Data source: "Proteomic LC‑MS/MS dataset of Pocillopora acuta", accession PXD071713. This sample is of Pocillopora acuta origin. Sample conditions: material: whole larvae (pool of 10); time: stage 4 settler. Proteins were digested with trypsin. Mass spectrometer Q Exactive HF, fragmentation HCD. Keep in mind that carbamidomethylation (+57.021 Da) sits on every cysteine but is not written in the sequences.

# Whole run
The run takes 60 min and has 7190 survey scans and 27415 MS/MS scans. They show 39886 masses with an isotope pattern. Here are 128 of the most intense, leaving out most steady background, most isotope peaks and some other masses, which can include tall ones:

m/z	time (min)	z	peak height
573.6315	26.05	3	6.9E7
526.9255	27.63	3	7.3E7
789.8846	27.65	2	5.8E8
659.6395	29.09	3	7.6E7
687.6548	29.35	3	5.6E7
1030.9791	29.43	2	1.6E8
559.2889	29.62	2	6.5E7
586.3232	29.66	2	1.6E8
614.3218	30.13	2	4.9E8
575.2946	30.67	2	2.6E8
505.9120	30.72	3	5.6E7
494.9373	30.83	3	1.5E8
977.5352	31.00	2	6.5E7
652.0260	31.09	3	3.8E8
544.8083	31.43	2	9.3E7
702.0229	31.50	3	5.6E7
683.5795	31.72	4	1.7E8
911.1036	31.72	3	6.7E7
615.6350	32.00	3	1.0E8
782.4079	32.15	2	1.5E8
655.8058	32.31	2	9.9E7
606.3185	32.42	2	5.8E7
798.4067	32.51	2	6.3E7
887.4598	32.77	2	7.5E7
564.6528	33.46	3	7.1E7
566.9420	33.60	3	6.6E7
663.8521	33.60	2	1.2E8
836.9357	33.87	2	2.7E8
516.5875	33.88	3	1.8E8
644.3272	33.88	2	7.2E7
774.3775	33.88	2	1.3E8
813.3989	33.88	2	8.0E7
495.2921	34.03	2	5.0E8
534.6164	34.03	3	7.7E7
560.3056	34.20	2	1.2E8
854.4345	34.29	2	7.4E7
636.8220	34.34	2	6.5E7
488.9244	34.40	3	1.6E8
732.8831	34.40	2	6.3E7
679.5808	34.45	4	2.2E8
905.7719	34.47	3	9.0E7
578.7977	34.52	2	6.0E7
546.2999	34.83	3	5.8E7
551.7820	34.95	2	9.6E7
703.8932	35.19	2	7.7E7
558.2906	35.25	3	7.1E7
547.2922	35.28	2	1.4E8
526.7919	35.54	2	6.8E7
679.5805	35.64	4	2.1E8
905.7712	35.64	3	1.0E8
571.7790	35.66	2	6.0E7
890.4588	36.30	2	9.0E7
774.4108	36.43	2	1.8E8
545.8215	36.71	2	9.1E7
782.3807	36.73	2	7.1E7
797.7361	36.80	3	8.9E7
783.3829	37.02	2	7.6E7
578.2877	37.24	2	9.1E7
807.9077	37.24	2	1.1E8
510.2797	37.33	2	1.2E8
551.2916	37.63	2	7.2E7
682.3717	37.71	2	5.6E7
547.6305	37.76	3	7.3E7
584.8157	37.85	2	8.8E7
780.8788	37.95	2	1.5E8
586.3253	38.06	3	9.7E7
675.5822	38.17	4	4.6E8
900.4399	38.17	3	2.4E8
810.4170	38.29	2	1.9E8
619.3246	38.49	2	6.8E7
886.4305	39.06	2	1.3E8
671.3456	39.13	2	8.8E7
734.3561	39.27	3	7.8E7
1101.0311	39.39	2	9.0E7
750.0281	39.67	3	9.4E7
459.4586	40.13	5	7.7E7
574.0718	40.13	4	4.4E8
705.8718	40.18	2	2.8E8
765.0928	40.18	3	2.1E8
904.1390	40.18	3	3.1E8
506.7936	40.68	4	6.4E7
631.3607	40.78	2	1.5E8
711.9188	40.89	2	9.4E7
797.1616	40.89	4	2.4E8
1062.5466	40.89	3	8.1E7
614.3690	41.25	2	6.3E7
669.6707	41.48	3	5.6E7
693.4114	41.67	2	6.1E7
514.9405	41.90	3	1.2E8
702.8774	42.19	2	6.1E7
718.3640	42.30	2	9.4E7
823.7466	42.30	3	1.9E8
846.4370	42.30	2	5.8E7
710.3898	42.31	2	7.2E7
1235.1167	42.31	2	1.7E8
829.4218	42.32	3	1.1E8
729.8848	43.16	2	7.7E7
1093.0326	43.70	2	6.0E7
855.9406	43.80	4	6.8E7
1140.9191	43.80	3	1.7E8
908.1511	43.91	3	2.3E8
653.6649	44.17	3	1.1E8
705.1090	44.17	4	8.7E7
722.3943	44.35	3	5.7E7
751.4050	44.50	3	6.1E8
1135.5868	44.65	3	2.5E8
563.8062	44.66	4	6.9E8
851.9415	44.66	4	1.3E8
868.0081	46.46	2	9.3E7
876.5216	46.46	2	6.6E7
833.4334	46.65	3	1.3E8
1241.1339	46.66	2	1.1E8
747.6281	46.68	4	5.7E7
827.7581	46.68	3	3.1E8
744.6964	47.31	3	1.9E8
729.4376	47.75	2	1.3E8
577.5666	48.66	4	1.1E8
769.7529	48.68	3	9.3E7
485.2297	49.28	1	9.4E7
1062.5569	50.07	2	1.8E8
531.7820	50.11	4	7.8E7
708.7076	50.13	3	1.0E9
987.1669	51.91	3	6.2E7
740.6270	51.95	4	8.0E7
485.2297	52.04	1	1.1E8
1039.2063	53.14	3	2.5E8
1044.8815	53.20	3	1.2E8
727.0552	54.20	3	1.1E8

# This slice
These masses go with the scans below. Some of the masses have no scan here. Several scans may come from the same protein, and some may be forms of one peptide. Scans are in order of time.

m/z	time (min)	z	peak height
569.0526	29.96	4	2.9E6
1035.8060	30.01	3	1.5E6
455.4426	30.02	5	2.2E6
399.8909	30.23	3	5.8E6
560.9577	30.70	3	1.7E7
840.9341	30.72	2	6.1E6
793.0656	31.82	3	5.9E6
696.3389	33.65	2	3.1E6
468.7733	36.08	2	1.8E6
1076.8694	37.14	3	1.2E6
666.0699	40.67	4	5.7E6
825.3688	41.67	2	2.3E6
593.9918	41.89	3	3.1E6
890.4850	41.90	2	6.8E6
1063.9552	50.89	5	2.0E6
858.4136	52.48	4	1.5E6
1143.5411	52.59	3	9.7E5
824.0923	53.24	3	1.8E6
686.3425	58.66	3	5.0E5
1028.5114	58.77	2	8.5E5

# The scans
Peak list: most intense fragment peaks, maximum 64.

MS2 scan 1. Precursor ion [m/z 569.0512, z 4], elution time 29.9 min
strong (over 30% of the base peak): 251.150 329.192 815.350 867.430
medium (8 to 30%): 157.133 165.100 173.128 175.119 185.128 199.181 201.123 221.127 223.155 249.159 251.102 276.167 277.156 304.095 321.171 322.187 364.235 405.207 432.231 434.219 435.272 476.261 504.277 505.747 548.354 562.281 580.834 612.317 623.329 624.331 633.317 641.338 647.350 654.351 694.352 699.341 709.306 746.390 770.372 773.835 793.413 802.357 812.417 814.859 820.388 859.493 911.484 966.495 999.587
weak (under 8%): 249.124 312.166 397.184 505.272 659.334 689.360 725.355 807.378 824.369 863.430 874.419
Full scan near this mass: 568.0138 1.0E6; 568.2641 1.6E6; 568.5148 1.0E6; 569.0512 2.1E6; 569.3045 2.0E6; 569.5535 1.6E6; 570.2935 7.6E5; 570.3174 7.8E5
Fragment ions: {"y1": 175.119, "y2": 276.167, "y3": 405.207, "y4": 504.277, "y5": 641.338, "y5 2+": 321.171, "y6": 770.372, "y7": 867.430, "y7 2+": 434.219, "y8": 966.495, "y14 2+": 863.430, "y16 3+": 659.334, "b2": 185.128, "b4": 435.272, "b5": 548.354, "b10 2+": 580.834, "b11 2+": 654.351, "y5-H2O": 623.329, "y5-H2O 2+": 312.166, "a2": 157.133, "internal TF-CO": 221.127, "internal LH-CO": 223.155, "internal TF": 249.124, "internal LH": 251.150, "internal ALH": 322.187, "internal LHI": 364.235}
Interpretation: LALHILHTFNM(+15.99)VPEHVETR, 99%
Source protein: C2 domain-containing protein (pdam_00006781, A0A3M6UWR1, Pocillopora damicornis)

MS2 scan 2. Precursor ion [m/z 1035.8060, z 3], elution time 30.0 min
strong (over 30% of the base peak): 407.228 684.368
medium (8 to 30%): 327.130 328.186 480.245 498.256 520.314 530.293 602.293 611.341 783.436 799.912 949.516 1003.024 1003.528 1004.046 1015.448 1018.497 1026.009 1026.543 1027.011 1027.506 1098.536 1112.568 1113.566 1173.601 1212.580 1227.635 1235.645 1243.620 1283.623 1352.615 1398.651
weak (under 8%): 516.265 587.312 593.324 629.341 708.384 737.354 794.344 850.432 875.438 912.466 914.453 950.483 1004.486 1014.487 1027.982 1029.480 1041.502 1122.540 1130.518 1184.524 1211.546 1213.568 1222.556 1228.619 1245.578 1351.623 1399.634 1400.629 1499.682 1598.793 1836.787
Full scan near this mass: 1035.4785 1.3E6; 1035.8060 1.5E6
Fragment ions: {"y5": 530.293, "y6": 587.312, "y7": 684.368, "y8": 783.436, "y9": 912.466, "y10": 1041.502, "y11": 1098.536, "y12": 1212.580, "y13": 1283.623, "y14": 1398.651, "y15": 1499.682, "b10": 1004.486, "b14-H2O": 1400.629, "b15-NH3 2+": 794.344, "p-NH3 3+": 1029.480, "internal PGGD": 327.130, "internal PGGDFK": 602.293}
Interpretation: SFPGGDFKPAGENNWTDANGEEVPGPSAQK at M+2, 75% or SFPGGDFKPAGEN(+0.98)NWTDANGEEVPGPSAQK at M+1, 10% or SFPGGDFKPAGENN(+0.98)WTDANGEEVPGPSAQK at M+1, 5%
Source protein: C2 domain-containing protein (pdam_00006781, A0A3M6UWR1, Pocillopora damicornis)

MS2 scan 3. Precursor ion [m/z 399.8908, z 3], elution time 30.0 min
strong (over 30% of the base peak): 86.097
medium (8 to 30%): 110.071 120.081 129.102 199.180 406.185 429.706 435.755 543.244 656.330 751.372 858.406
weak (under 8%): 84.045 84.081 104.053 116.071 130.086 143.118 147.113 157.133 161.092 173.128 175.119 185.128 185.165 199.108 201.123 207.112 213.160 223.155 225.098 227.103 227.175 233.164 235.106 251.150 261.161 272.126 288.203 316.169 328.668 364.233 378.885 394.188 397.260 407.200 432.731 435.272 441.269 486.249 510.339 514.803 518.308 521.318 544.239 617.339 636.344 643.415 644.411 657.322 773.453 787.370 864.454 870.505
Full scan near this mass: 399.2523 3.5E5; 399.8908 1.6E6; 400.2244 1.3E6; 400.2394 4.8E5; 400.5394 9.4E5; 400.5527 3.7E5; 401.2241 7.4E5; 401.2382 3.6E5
Fragment ions: {"y1": 175.119, "y3": 406.185, "y4": 543.244, "y4 2+": 272.126, "y5": 656.330, "y5 2+": 328.668, "y6": 787.370, "y6 2+": 394.188, "y7": 858.406, "y7 2+": 429.706, "y8 2+": 486.249, "b2": 227.175, "a2": 199.180, "internal IA-CO": 157.133, "internal IA": 185.128, "internal LH-CO": 223.155, "internal LH": 251.150, "internal IAM": 316.169, "immonium L/I": 86.097, "immonium M": 104.053, "immonium H": 110.071}
Interpretation: IIIAMLHACR, 99%
Source protein: Cytochrome c oxidase subunit 5A, mitochondrial (pdam_00009056, A0A3M6T968, Pocillopora damicornis)

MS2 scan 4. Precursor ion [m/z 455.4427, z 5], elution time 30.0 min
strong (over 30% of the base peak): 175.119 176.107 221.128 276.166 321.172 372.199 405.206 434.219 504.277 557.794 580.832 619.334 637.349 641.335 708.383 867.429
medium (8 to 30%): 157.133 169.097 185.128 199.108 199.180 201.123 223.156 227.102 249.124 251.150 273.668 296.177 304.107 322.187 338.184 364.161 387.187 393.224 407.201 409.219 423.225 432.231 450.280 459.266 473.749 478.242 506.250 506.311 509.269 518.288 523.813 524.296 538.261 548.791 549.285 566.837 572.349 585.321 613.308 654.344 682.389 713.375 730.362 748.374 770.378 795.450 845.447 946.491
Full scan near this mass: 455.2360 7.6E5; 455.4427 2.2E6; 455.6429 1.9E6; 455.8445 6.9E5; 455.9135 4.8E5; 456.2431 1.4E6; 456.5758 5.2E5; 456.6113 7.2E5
The same neutral mass as scan 1, at another charge and at about the same time. Recurring here: that scan's y2, y3, y4, y5, y5 2+, y6, y7 and y7 2+.
Fragment ions: {"y1": 175.119, "y2": 276.166, "y3": 405.206, "y4": 504.277, "y5": 641.335, "y5 2+": 321.172, "y6": 770.378, "y7": 867.429, "y7 2+": 434.219, "y13 3+": 538.261, "b2": 185.128, "b8 2+": 450.280, "b9 2+": 523.813, "b10 2+": 580.832, "b11 2+": 654.344, "a2": 157.133, "internal PEH": 364.161}
Interpretation: LALHILHTFNM(+15.99)VPEHVETR, 99%
Source protein: C2 domain-containing protein (pdam_00006781, A0A3M6UWR1, Pocillopora damicornis)
Another precursor seems to contribute: FTPATHAMLAFR [z=3] - b2 249.124, y2 322.187, y3 393.224, y4 506.311, y5 637.349, y6 708.383, y7 845.447, y8 946.491

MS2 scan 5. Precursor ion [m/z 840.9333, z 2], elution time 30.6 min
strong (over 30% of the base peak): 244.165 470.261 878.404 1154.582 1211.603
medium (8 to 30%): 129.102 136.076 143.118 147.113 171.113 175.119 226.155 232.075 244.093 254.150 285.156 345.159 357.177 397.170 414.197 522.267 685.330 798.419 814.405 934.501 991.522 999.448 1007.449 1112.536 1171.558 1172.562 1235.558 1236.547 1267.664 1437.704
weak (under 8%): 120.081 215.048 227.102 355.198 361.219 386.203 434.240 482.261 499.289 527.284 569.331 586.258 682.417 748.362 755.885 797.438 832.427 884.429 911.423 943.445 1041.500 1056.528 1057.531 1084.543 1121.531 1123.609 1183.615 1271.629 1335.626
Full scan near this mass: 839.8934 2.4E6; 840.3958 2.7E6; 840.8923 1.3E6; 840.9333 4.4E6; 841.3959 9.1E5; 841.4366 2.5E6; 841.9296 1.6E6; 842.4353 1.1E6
Fragment ions: {"y1": 147.113, "y2": 244.165, "y4": 470.261, "y5": 569.331, "y6": 682.417, "y7": 797.438, "y8": 934.501, "y9": 991.522, "y10": 1154.582, "y11": 1267.664, "y13 2+": 755.885, "b2": 171.113, "b3": 285.156, "b4": 414.197, "b5": 527.284, "b8": 884.429, "b9": 999.448, "b10": 1112.536, "b11": 1211.603, "b13": 1437.704, "y1-H2O": 129.102, "y2-H2O": 226.155, "y3-H2O": 355.198, "b4-NH3": 397.170, "a2": 143.118, "a4": 386.203, "a5": 499.289, "a10": 1084.543, "a11": 1183.615, "p-NH3 2+": 832.427, "internal PE": 227.102, "internal NE": 244.093, "internal LNE": 357.177, "immonium Y": 136.076}
Interpretation: GLNEIYGHDLVPEPK, 99%
Source protein: Cytochrome c oxidase subunit 5A, mitochondrial (pdam_00009056, A0A3M6T968, Pocillopora damicornis)
Another precursor seems to contribute: ACLVDLEPGTM(+15.99)DSVR [z=2] - y1 175.119, b2 232.075, b3 345.159, y3 361.219, y8 878.404, y9 1007.449, y11 1235.558

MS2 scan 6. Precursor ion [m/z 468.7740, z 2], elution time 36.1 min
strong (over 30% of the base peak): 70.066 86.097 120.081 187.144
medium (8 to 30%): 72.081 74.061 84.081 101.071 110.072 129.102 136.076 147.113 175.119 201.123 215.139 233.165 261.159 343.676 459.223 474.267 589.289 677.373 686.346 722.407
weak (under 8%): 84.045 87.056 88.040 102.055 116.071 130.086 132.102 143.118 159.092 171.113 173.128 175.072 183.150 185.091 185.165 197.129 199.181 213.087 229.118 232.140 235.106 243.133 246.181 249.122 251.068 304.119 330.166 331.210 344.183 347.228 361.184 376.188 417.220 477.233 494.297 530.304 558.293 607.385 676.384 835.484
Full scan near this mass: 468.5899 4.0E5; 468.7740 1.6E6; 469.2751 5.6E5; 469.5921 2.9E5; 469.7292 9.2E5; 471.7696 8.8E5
Fragment ions: {"y1": 147.113, "y2": 246.181, "y3": 347.228, "y4": 494.297, "y5": 607.385, "y6": 722.407, "y7": 835.484, "b2": 215.139, "b3": 330.166, "y1-H2O": 129.102, "y1-NH3": 130.086, "b2-H2O": 197.129, "a1": 74.061, "a2": 187.144, "internal TV-CO": 173.128, "internal TV": 201.123, "internal LD": 229.118, "internal LF-CO": 233.165, "internal FT": 249.122, "internal LF": 261.159, "internal DLF": 376.188, "internal DLFT": 477.233, "immonium V": 72.081, "immonium K-NH3": 84.081, "immonium L/I": 86.097, "immonium D": 88.040, "immonium F": 120.081}
Interpretation: TLDLFTVK, 99%
Source protein: C2 domain-containing protein (pdam_00006781, A0A3M6UWR1, Pocillopora damicornis)

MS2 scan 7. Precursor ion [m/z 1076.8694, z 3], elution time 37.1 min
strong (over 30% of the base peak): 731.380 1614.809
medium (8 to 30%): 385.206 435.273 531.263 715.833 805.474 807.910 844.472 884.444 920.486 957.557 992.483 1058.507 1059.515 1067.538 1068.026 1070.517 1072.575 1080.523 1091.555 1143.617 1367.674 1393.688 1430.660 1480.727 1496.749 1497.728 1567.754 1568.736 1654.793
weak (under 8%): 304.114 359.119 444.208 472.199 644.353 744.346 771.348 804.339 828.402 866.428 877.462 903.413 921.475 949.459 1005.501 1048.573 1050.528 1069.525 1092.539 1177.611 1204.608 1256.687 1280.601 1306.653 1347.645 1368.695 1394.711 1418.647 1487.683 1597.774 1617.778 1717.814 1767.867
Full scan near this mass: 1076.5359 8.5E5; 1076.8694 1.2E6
Fragment ions: {"y7": 877.462, "y8": 992.483, "y9": 1091.555, "y10": 1204.608, "y11": 1367.674, "y12": 1496.749, "y18 2+": 1080.523, "b9": 1067.538, "b9-NH3": 1050.528, "b18-H2O 2+": 1059.515, "p-NH3 3+": 1070.517}
Interpretation: KPELSLFHDPDEGHKEYLVDIFENQAR at M+2, 90%
Source protein: C2 domain-containing protein (pdam_00006781, A0A3M6UWR1, Pocillopora damicornis)

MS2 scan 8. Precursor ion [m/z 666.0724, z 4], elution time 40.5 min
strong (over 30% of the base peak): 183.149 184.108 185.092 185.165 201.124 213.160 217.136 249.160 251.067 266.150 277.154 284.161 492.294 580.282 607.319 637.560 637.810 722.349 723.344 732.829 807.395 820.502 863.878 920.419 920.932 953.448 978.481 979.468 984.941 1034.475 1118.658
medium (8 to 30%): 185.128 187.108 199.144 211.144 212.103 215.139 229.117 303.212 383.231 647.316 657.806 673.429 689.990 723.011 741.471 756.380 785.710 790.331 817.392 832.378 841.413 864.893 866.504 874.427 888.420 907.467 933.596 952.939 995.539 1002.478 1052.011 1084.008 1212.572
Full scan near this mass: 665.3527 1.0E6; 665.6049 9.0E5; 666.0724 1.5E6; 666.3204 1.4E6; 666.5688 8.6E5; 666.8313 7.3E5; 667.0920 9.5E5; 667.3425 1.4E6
Fragment ions: {"y4": 492.294, "y5": 607.319, "y6": 722.349, "y8": 907.467, "y11": 1212.572, "y13 2+": 732.829, "y15 2+": 863.878, "y16 2+": 920.419, "y17 2+": 984.941, "y18 2+": 1034.475, "y18 3+": 689.990, "y19 2+": 1084.008, "y19 3+": 723.011, "y22 3+": 817.392, "y23 4+": 637.560, "b2": 212.103, "b18 3+": 647.316, "y16-CH4SO 2+": 888.420, "y17-CH4SO 2+": 952.939, "y18-CH4SO 2+": 1002.478, "y19-CH4SO 2+": 1052.011, "a2": 184.108, "internal PSV-H2O": 266.150, "internal PSV": 284.161, "internal PSVV": 383.231, "y23 4+ M+1": 637.810, "y19 3+ M+1": 723.344, "y17-CH4SO 2+ M+1": 953.448}
Interpretation: NPPSVVVELFDHDTGM(+15.99)GKDDFLGR, 99%
Source protein: C2 domain-containing protein (pdam_00006781, A0A3M6UWR1, Pocillopora damicornis)

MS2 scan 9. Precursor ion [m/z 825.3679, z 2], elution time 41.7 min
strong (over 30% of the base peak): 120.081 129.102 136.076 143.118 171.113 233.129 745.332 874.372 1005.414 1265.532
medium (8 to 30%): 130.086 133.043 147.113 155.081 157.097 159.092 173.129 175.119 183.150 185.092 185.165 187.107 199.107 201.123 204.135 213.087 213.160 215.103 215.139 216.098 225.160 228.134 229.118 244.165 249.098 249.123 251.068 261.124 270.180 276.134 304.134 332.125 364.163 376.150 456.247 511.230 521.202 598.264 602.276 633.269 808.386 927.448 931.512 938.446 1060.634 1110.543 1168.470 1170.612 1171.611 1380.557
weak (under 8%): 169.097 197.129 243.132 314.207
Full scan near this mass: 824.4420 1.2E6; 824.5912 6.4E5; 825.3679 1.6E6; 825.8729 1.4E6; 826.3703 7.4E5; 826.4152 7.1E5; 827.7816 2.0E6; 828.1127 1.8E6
Fragment ions: {"y1": 147.113, "y2": 204.135, "y3": 364.163, "y4": 511.230, "y5": 598.264, "y6": 745.332, "y7": 874.372, "y8": 1005.414, "y9": 1168.470, "y10": 1265.532, "y10 2+": 633.269, "y11": 1380.557, "b2": 171.113, "b3": 270.180, "y1-H2O": 129.102, "y1-NH3": 130.086, "y2-NH3": 187.107, "a2": 143.118, "internal DP-CO": 185.092, "internal LV-CO": 185.165, "internal DP": 213.087, "internal LV": 213.160, "internal VD": 215.103, "internal PY-CO": 233.129, "internal PY": 261.124, "internal DPY": 376.150, "internal PYME": 521.202, "immonium F": 120.081, "immonium C(cam)": 133.043, "immonium Y": 136.076}
Interpretation: GLVDPYMEFSFCGK, 99%
Source protein: C2 domain-containing protein (pdam_00006781, A0A3M6UWR1, Pocillopora damicornis)

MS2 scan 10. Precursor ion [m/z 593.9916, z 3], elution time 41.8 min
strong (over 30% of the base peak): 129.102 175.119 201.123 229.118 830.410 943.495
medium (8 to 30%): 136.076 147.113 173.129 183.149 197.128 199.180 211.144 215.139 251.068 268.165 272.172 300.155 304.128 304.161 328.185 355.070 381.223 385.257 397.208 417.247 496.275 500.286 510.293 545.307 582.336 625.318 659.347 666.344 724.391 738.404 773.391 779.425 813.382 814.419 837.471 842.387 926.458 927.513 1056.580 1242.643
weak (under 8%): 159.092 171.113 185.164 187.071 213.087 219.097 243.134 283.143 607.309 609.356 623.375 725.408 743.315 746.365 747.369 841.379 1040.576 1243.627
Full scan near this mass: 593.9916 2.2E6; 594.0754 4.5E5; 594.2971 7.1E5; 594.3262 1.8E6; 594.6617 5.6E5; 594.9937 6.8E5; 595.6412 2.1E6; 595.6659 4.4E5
Fragment ions: {"y1": 175.119, "y2": 304.161, "y3": 417.247, "y4": 545.307, "y5": 659.347, "y6": 773.391, "y7": 830.410, "y8": 943.495, "y9": 1056.580, "y11": 1242.643, "b2": 229.118, "b3": 328.185, "b7": 724.391, "b8": 837.471, "y7-NH3": 813.382, "a2": 201.123, "internal LG": 171.113, "internal PL-CO": 183.149, "internal GE": 187.071, "internal VP": 197.128, "internal PL": 211.144, "internal EL-CO": 215.139, "internal EL": 243.134, "internal PLG": 268.165, "internal LGE": 300.155, "internal PLGE": 397.208, "internal PLGEL": 510.293, "internal PLGELL": 623.375}
Interpretation: VEVPLGELLGNNQIER, 99%
Source protein: C2 domain-containing protein (pdam_00006781, A0A3M6UWR1, Pocillopora damicornis)

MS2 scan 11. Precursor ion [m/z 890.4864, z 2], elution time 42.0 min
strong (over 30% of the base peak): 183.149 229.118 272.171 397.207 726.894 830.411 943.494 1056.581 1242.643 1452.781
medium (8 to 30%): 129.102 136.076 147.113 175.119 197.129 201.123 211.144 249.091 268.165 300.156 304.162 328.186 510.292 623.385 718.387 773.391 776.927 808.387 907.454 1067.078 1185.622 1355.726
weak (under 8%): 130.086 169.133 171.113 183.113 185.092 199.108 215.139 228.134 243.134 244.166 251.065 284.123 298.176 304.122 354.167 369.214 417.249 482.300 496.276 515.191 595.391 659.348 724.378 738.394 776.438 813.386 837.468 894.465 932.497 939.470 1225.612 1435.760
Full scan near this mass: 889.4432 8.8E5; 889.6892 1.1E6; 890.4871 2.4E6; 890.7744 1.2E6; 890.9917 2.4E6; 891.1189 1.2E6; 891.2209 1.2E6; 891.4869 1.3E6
Same neutral mass as scan 10, at another charge and at about the same time. Shared peaks include that scan's y2, y3, y5, y6, y7, y8, y9 and y11.
Fragment ions: {"y1": 175.119, "y2": 304.162, "y3": 417.249, "y5": 659.348, "y6": 773.391, "y7": 830.411, "y8": 943.494, "y9": 1056.581, "y10": 1185.622, "y11": 1242.643, "y12": 1355.726, "y13": 1452.781, "y13 2+": 726.894, "b2": 229.118, "b3": 328.186, "b8": 837.468, "y7-NH3": 813.386, "y11-NH3": 1225.612, "y13-NH3": 1435.760, "y13-NH3 2+": 718.387, "a2": 201.123, "internal VP-CO": 169.133, "internal LG": 171.113, "internal PL-CO": 183.149, "internal VP": 197.129, "internal PL": 211.144, "internal EL-CO": 215.139, "internal EL": 243.134, "internal PLG": 268.165, "internal LGE": 300.156, "internal PLGE": 397.207, "internal PLGEL": 510.292}
Interpretation: VEVPLGELLGNNQIER, 99%
Source protein: C2 domain-containing protein (pdam_00006781, A0A3M6UWR1, Pocillopora damicornis)

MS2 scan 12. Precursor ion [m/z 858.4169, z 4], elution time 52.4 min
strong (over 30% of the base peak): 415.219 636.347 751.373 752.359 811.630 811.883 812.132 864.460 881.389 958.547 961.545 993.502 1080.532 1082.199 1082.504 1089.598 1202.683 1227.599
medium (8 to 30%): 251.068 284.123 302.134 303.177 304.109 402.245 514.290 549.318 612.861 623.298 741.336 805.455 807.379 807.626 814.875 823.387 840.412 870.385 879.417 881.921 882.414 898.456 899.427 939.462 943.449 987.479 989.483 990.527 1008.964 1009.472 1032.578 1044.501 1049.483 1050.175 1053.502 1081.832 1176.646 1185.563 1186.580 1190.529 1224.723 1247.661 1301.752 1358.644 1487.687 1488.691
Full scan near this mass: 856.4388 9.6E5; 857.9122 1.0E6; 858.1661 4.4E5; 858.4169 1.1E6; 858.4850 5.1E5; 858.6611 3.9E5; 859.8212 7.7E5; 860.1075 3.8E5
Fragment ions: {"y2": 303.177, "y3": 402.245, "y4": 549.318, "y5": 636.347, "y6": 751.373, "y7": 864.460, "y8": 993.502, "y9": 1080.532, "y10": 1227.599, "y11": 1358.644, "y12": 1487.687, "y14 2+": 881.921, "y17 2+": 1053.502, "y26 3+": 1049.483, "y27 3+": 1081.832, "y27 4+": 811.630, "b26 3+": 1009.472, "y17-H2O 2+": 1044.501, "y27 4+ M+1": 811.883, "y27 4+ M+2": 812.132, "y12 M+1": 1488.691}
Interpretation: LAPPLEGEEEKEEVDFKEMFSELDSFVQR at M+3, 99%
Source protein: C2 domain-containing protein (pdam_00006781, A0A3M6UWR1, Pocillopora damicornis)

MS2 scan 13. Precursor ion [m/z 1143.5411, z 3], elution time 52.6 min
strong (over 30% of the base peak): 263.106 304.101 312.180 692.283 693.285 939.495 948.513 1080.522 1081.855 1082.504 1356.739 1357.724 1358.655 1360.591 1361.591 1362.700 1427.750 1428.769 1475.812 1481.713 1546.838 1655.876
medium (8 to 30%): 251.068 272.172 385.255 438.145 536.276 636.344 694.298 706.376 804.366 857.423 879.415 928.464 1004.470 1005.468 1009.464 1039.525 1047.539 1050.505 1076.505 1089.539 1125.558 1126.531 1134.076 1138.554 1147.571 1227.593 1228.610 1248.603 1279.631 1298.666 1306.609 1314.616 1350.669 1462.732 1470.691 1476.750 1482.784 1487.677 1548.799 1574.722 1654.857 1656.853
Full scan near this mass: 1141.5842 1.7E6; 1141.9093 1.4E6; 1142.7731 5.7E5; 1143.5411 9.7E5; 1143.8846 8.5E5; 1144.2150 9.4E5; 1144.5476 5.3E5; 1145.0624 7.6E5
Fragment ions: {"y5": 636.344, "y9": 1080.522, "y10": 1227.593, "y12": 1487.677}
Interpretation: LAPPLEGEEEKEEVDFKEMFSELDSFVQR at M+1, 60%
Source protein: C2 domain-containing protein (pdam_00006781, A0A3M6UWR1, Pocillopora damicornis), if the peptide is right

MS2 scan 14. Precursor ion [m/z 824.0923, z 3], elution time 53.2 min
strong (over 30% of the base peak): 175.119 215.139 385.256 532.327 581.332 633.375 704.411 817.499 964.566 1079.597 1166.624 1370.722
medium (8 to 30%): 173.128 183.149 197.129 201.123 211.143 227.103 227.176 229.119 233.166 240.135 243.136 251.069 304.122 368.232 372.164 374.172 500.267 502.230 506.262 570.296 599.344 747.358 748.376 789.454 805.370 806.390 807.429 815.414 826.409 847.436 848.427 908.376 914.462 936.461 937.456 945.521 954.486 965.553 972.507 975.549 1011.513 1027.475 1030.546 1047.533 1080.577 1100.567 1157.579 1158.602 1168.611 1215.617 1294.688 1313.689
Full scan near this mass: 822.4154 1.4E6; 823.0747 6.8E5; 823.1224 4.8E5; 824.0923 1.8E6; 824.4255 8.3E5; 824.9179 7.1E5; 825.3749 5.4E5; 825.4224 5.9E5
Fragment ions: {"y1": 175.119, "y3": 385.256, "y4": 532.327, "y5": 633.375, "y6": 704.411, "y7": 817.499, "y8": 964.566, "y9": 1079.597, "y10": 1166.624, "y11": 1313.689, "y12": 1370.722, "y16 2+": 936.461, "b2": 243.136, "b4": 500.267, "b5": 599.344, "b8": 972.507, "b9": 1100.567, "b10": 1157.579, "y3-NH3": 368.232, "b5-H2O": 581.332, "b7-H2O": 807.429, "b8-H2O": 954.486, "b10-H2O 2+": 570.296, "a2": 215.139, "internal PL-CO": 183.149, "internal VP": 197.129, "internal PL": 211.143, "internal PE": 227.103, "internal PEF": 374.172, "internal PEFQ": 502.230}
Interpretation: ELEKVPEFQGFSDFLATFPLR, 99%
Source protein: C2 domain-containing protein (pdam_00006781, A0A3M6UWR1, Pocillopora damicornis)

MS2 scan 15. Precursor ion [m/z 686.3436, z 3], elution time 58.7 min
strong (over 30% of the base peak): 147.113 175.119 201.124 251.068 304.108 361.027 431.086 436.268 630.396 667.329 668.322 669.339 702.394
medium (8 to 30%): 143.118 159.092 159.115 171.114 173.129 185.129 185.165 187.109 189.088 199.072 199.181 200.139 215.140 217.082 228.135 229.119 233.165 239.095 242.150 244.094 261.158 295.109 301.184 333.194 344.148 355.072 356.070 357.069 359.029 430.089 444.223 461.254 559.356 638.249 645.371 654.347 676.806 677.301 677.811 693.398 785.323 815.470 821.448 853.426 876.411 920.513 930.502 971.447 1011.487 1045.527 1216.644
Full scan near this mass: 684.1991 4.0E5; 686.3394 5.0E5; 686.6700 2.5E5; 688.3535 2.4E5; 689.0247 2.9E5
Fragment ions: {"y1": 147.113, "y2": 333.194, "y3": 461.254, "y5": 645.371, "y6": 702.394, "y7": 815.470, "y8": 930.502, "y9": 1045.527, "b3": 344.148, "b5": 638.249, "b6": 785.323, "b8": 1011.487, "y3-NH3": 444.223, "a2": 187.109, "internal IGA": 242.150, "immonium W": 159.092}
Interpretation: VDEFM(+15.99)FLLDDIGALQWK at M+1, 98%
Source protein: C2 domain-containing protein (pdam_00006781, A0A3M6UWR1, Pocillopora damicornis)

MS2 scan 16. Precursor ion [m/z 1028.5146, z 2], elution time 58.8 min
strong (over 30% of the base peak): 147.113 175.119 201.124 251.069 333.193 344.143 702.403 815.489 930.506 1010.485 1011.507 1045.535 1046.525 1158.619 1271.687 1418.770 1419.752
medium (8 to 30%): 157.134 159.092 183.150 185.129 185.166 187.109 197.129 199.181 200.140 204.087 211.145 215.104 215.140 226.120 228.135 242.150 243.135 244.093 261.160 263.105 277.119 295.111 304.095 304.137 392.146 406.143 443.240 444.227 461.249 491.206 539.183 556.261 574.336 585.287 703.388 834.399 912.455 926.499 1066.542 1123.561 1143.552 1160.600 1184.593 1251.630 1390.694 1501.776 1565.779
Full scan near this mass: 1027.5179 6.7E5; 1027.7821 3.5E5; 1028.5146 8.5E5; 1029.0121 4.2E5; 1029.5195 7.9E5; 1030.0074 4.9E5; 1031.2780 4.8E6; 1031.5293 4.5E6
Fragment ions: {"y1": 147.113, "y2": 333.193, "y3": 461.249, "y4": 574.336, "y6": 702.403, "y7": 815.489, "y8": 930.506, "y9": 1045.535, "y10": 1158.619, "y11": 1271.687, "y12": 1418.770, "y13": 1565.779, "b2": 215.104, "b3": 344.143, "b4": 491.206, "y3-H2O": 443.240, "y3-NH3": 444.227, "y15-H2O 2+": 912.455, "b7-CH4SO": 834.399, "a2": 187.109, "internal AL-CO": 157.134, "internal AL": 185.129, "internal LQ": 242.150, "internal FL": 261.160, "internal EF": 277.119, "internal FM(+15.99)": 295.111, "internal DEF": 392.146, "internal DEFM(+15.99)": 539.183, "immonium W": 159.092}
Interpretation: VDEFM(+15.99)FLLDDIGALQWK, 90%
Source protein: C2 domain-containing protein (pdam_00006781, A0A3M6UWR1, Pocillopora damicornis)

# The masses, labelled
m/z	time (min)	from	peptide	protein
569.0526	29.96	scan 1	LALHILHTFNM(+15.99)VPEHVETR	C2 domain-containing protein (A0A3M6UWR1)
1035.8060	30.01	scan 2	SFPGGDFKPAGENNWTDANGEEVPGPSAQK at M+2 (uncertain)	C2 domain-containing protein (A0A3M6UWR1)
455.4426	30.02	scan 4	LALHILHTFNM(+15.99)VPEHVETR	C2 domain-containing protein (A0A3M6UWR1)
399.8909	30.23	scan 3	IIIAMLHACR	Cytochrome c oxidase subunit 5A, mitochondrial (A0A3M6T968)
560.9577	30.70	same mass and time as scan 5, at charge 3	GLNEIYGHDLVPEPK	Cytochrome c oxidase subunit 5A, mitochondrial (A0A3M6T968)
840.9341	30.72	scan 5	GLNEIYGHDLVPEPK	Cytochrome c oxidase subunit 5A, mitochondrial (A0A3M6T968)
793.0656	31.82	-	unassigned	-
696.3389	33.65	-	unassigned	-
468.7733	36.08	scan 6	TLDLFTVK	C2 domain-containing protein (A0A3M6UWR1)
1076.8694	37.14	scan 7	KPELSLFHDPDEGHKEYLVDIFENQAR at M+2	C2 domain-containing protein (A0A3M6UWR1)
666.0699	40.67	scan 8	NPPSVVVELFDHDTGM(+15.99)GKDDFLGR	C2 domain-containing protein (A0A3M6UWR1)
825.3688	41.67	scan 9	GLVDPYMEFSFCGK	C2 domain-containing protein (A0A3M6UWR1)
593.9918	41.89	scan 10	VEVPLGELLGNNQIER	C2 domain-containing protein (A0A3M6UWR1)
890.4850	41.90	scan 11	VEVPLGELLGNNQIER	C2 domain-containing protein (A0A3M6UWR1)
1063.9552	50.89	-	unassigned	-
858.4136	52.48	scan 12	LAPPLEGEEEKEEVDFKEMFSELDSFVQR at M+3	C2 domain-containing protein (A0A3M6UWR1)
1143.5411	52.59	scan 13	LAPPLEGEEEKEEVDFKEMFSELDSFVQR at M+1 (uncertain)	C2 domain-containing protein (A0A3M6UWR1), if the peptide is right
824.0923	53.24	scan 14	ELEKVPEFQGFSDFLATFPLR	C2 domain-containing protein (A0A3M6UWR1)
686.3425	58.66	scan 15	VDEFM(+15.99)FLLDDIGALQWK at M+1	C2 domain-containing protein (A0A3M6UWR1)
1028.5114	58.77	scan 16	VDEFM(+15.99)FLLDDIGALQWK	C2 domain-containing protein (A0A3M6UWR1)

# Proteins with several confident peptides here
- Scans 1, 2, 4, 6, 7, 8, 9, 10, 11, 12, 14, 15 and 16: 10 peptides of C2 domain-containing protein (pdam_00006781, A0A3M6UWR1, Pocillopora damicornis). These scans cover residues 85-100, 397-410, 713-758, 916-972, 1193-1216, 1510-1530, 1761-1779 and 1965-1972 of its 2159 residues. Scan 13 may belong here too.
- Scans 3 and 5: 2 peptides of Cytochrome c oxidase subunit 5A, mitochondrial (pdam_00009056, A0A3M6T968, Pocillopora damicornis). These scans cover residues 53-77 of its 129 residues.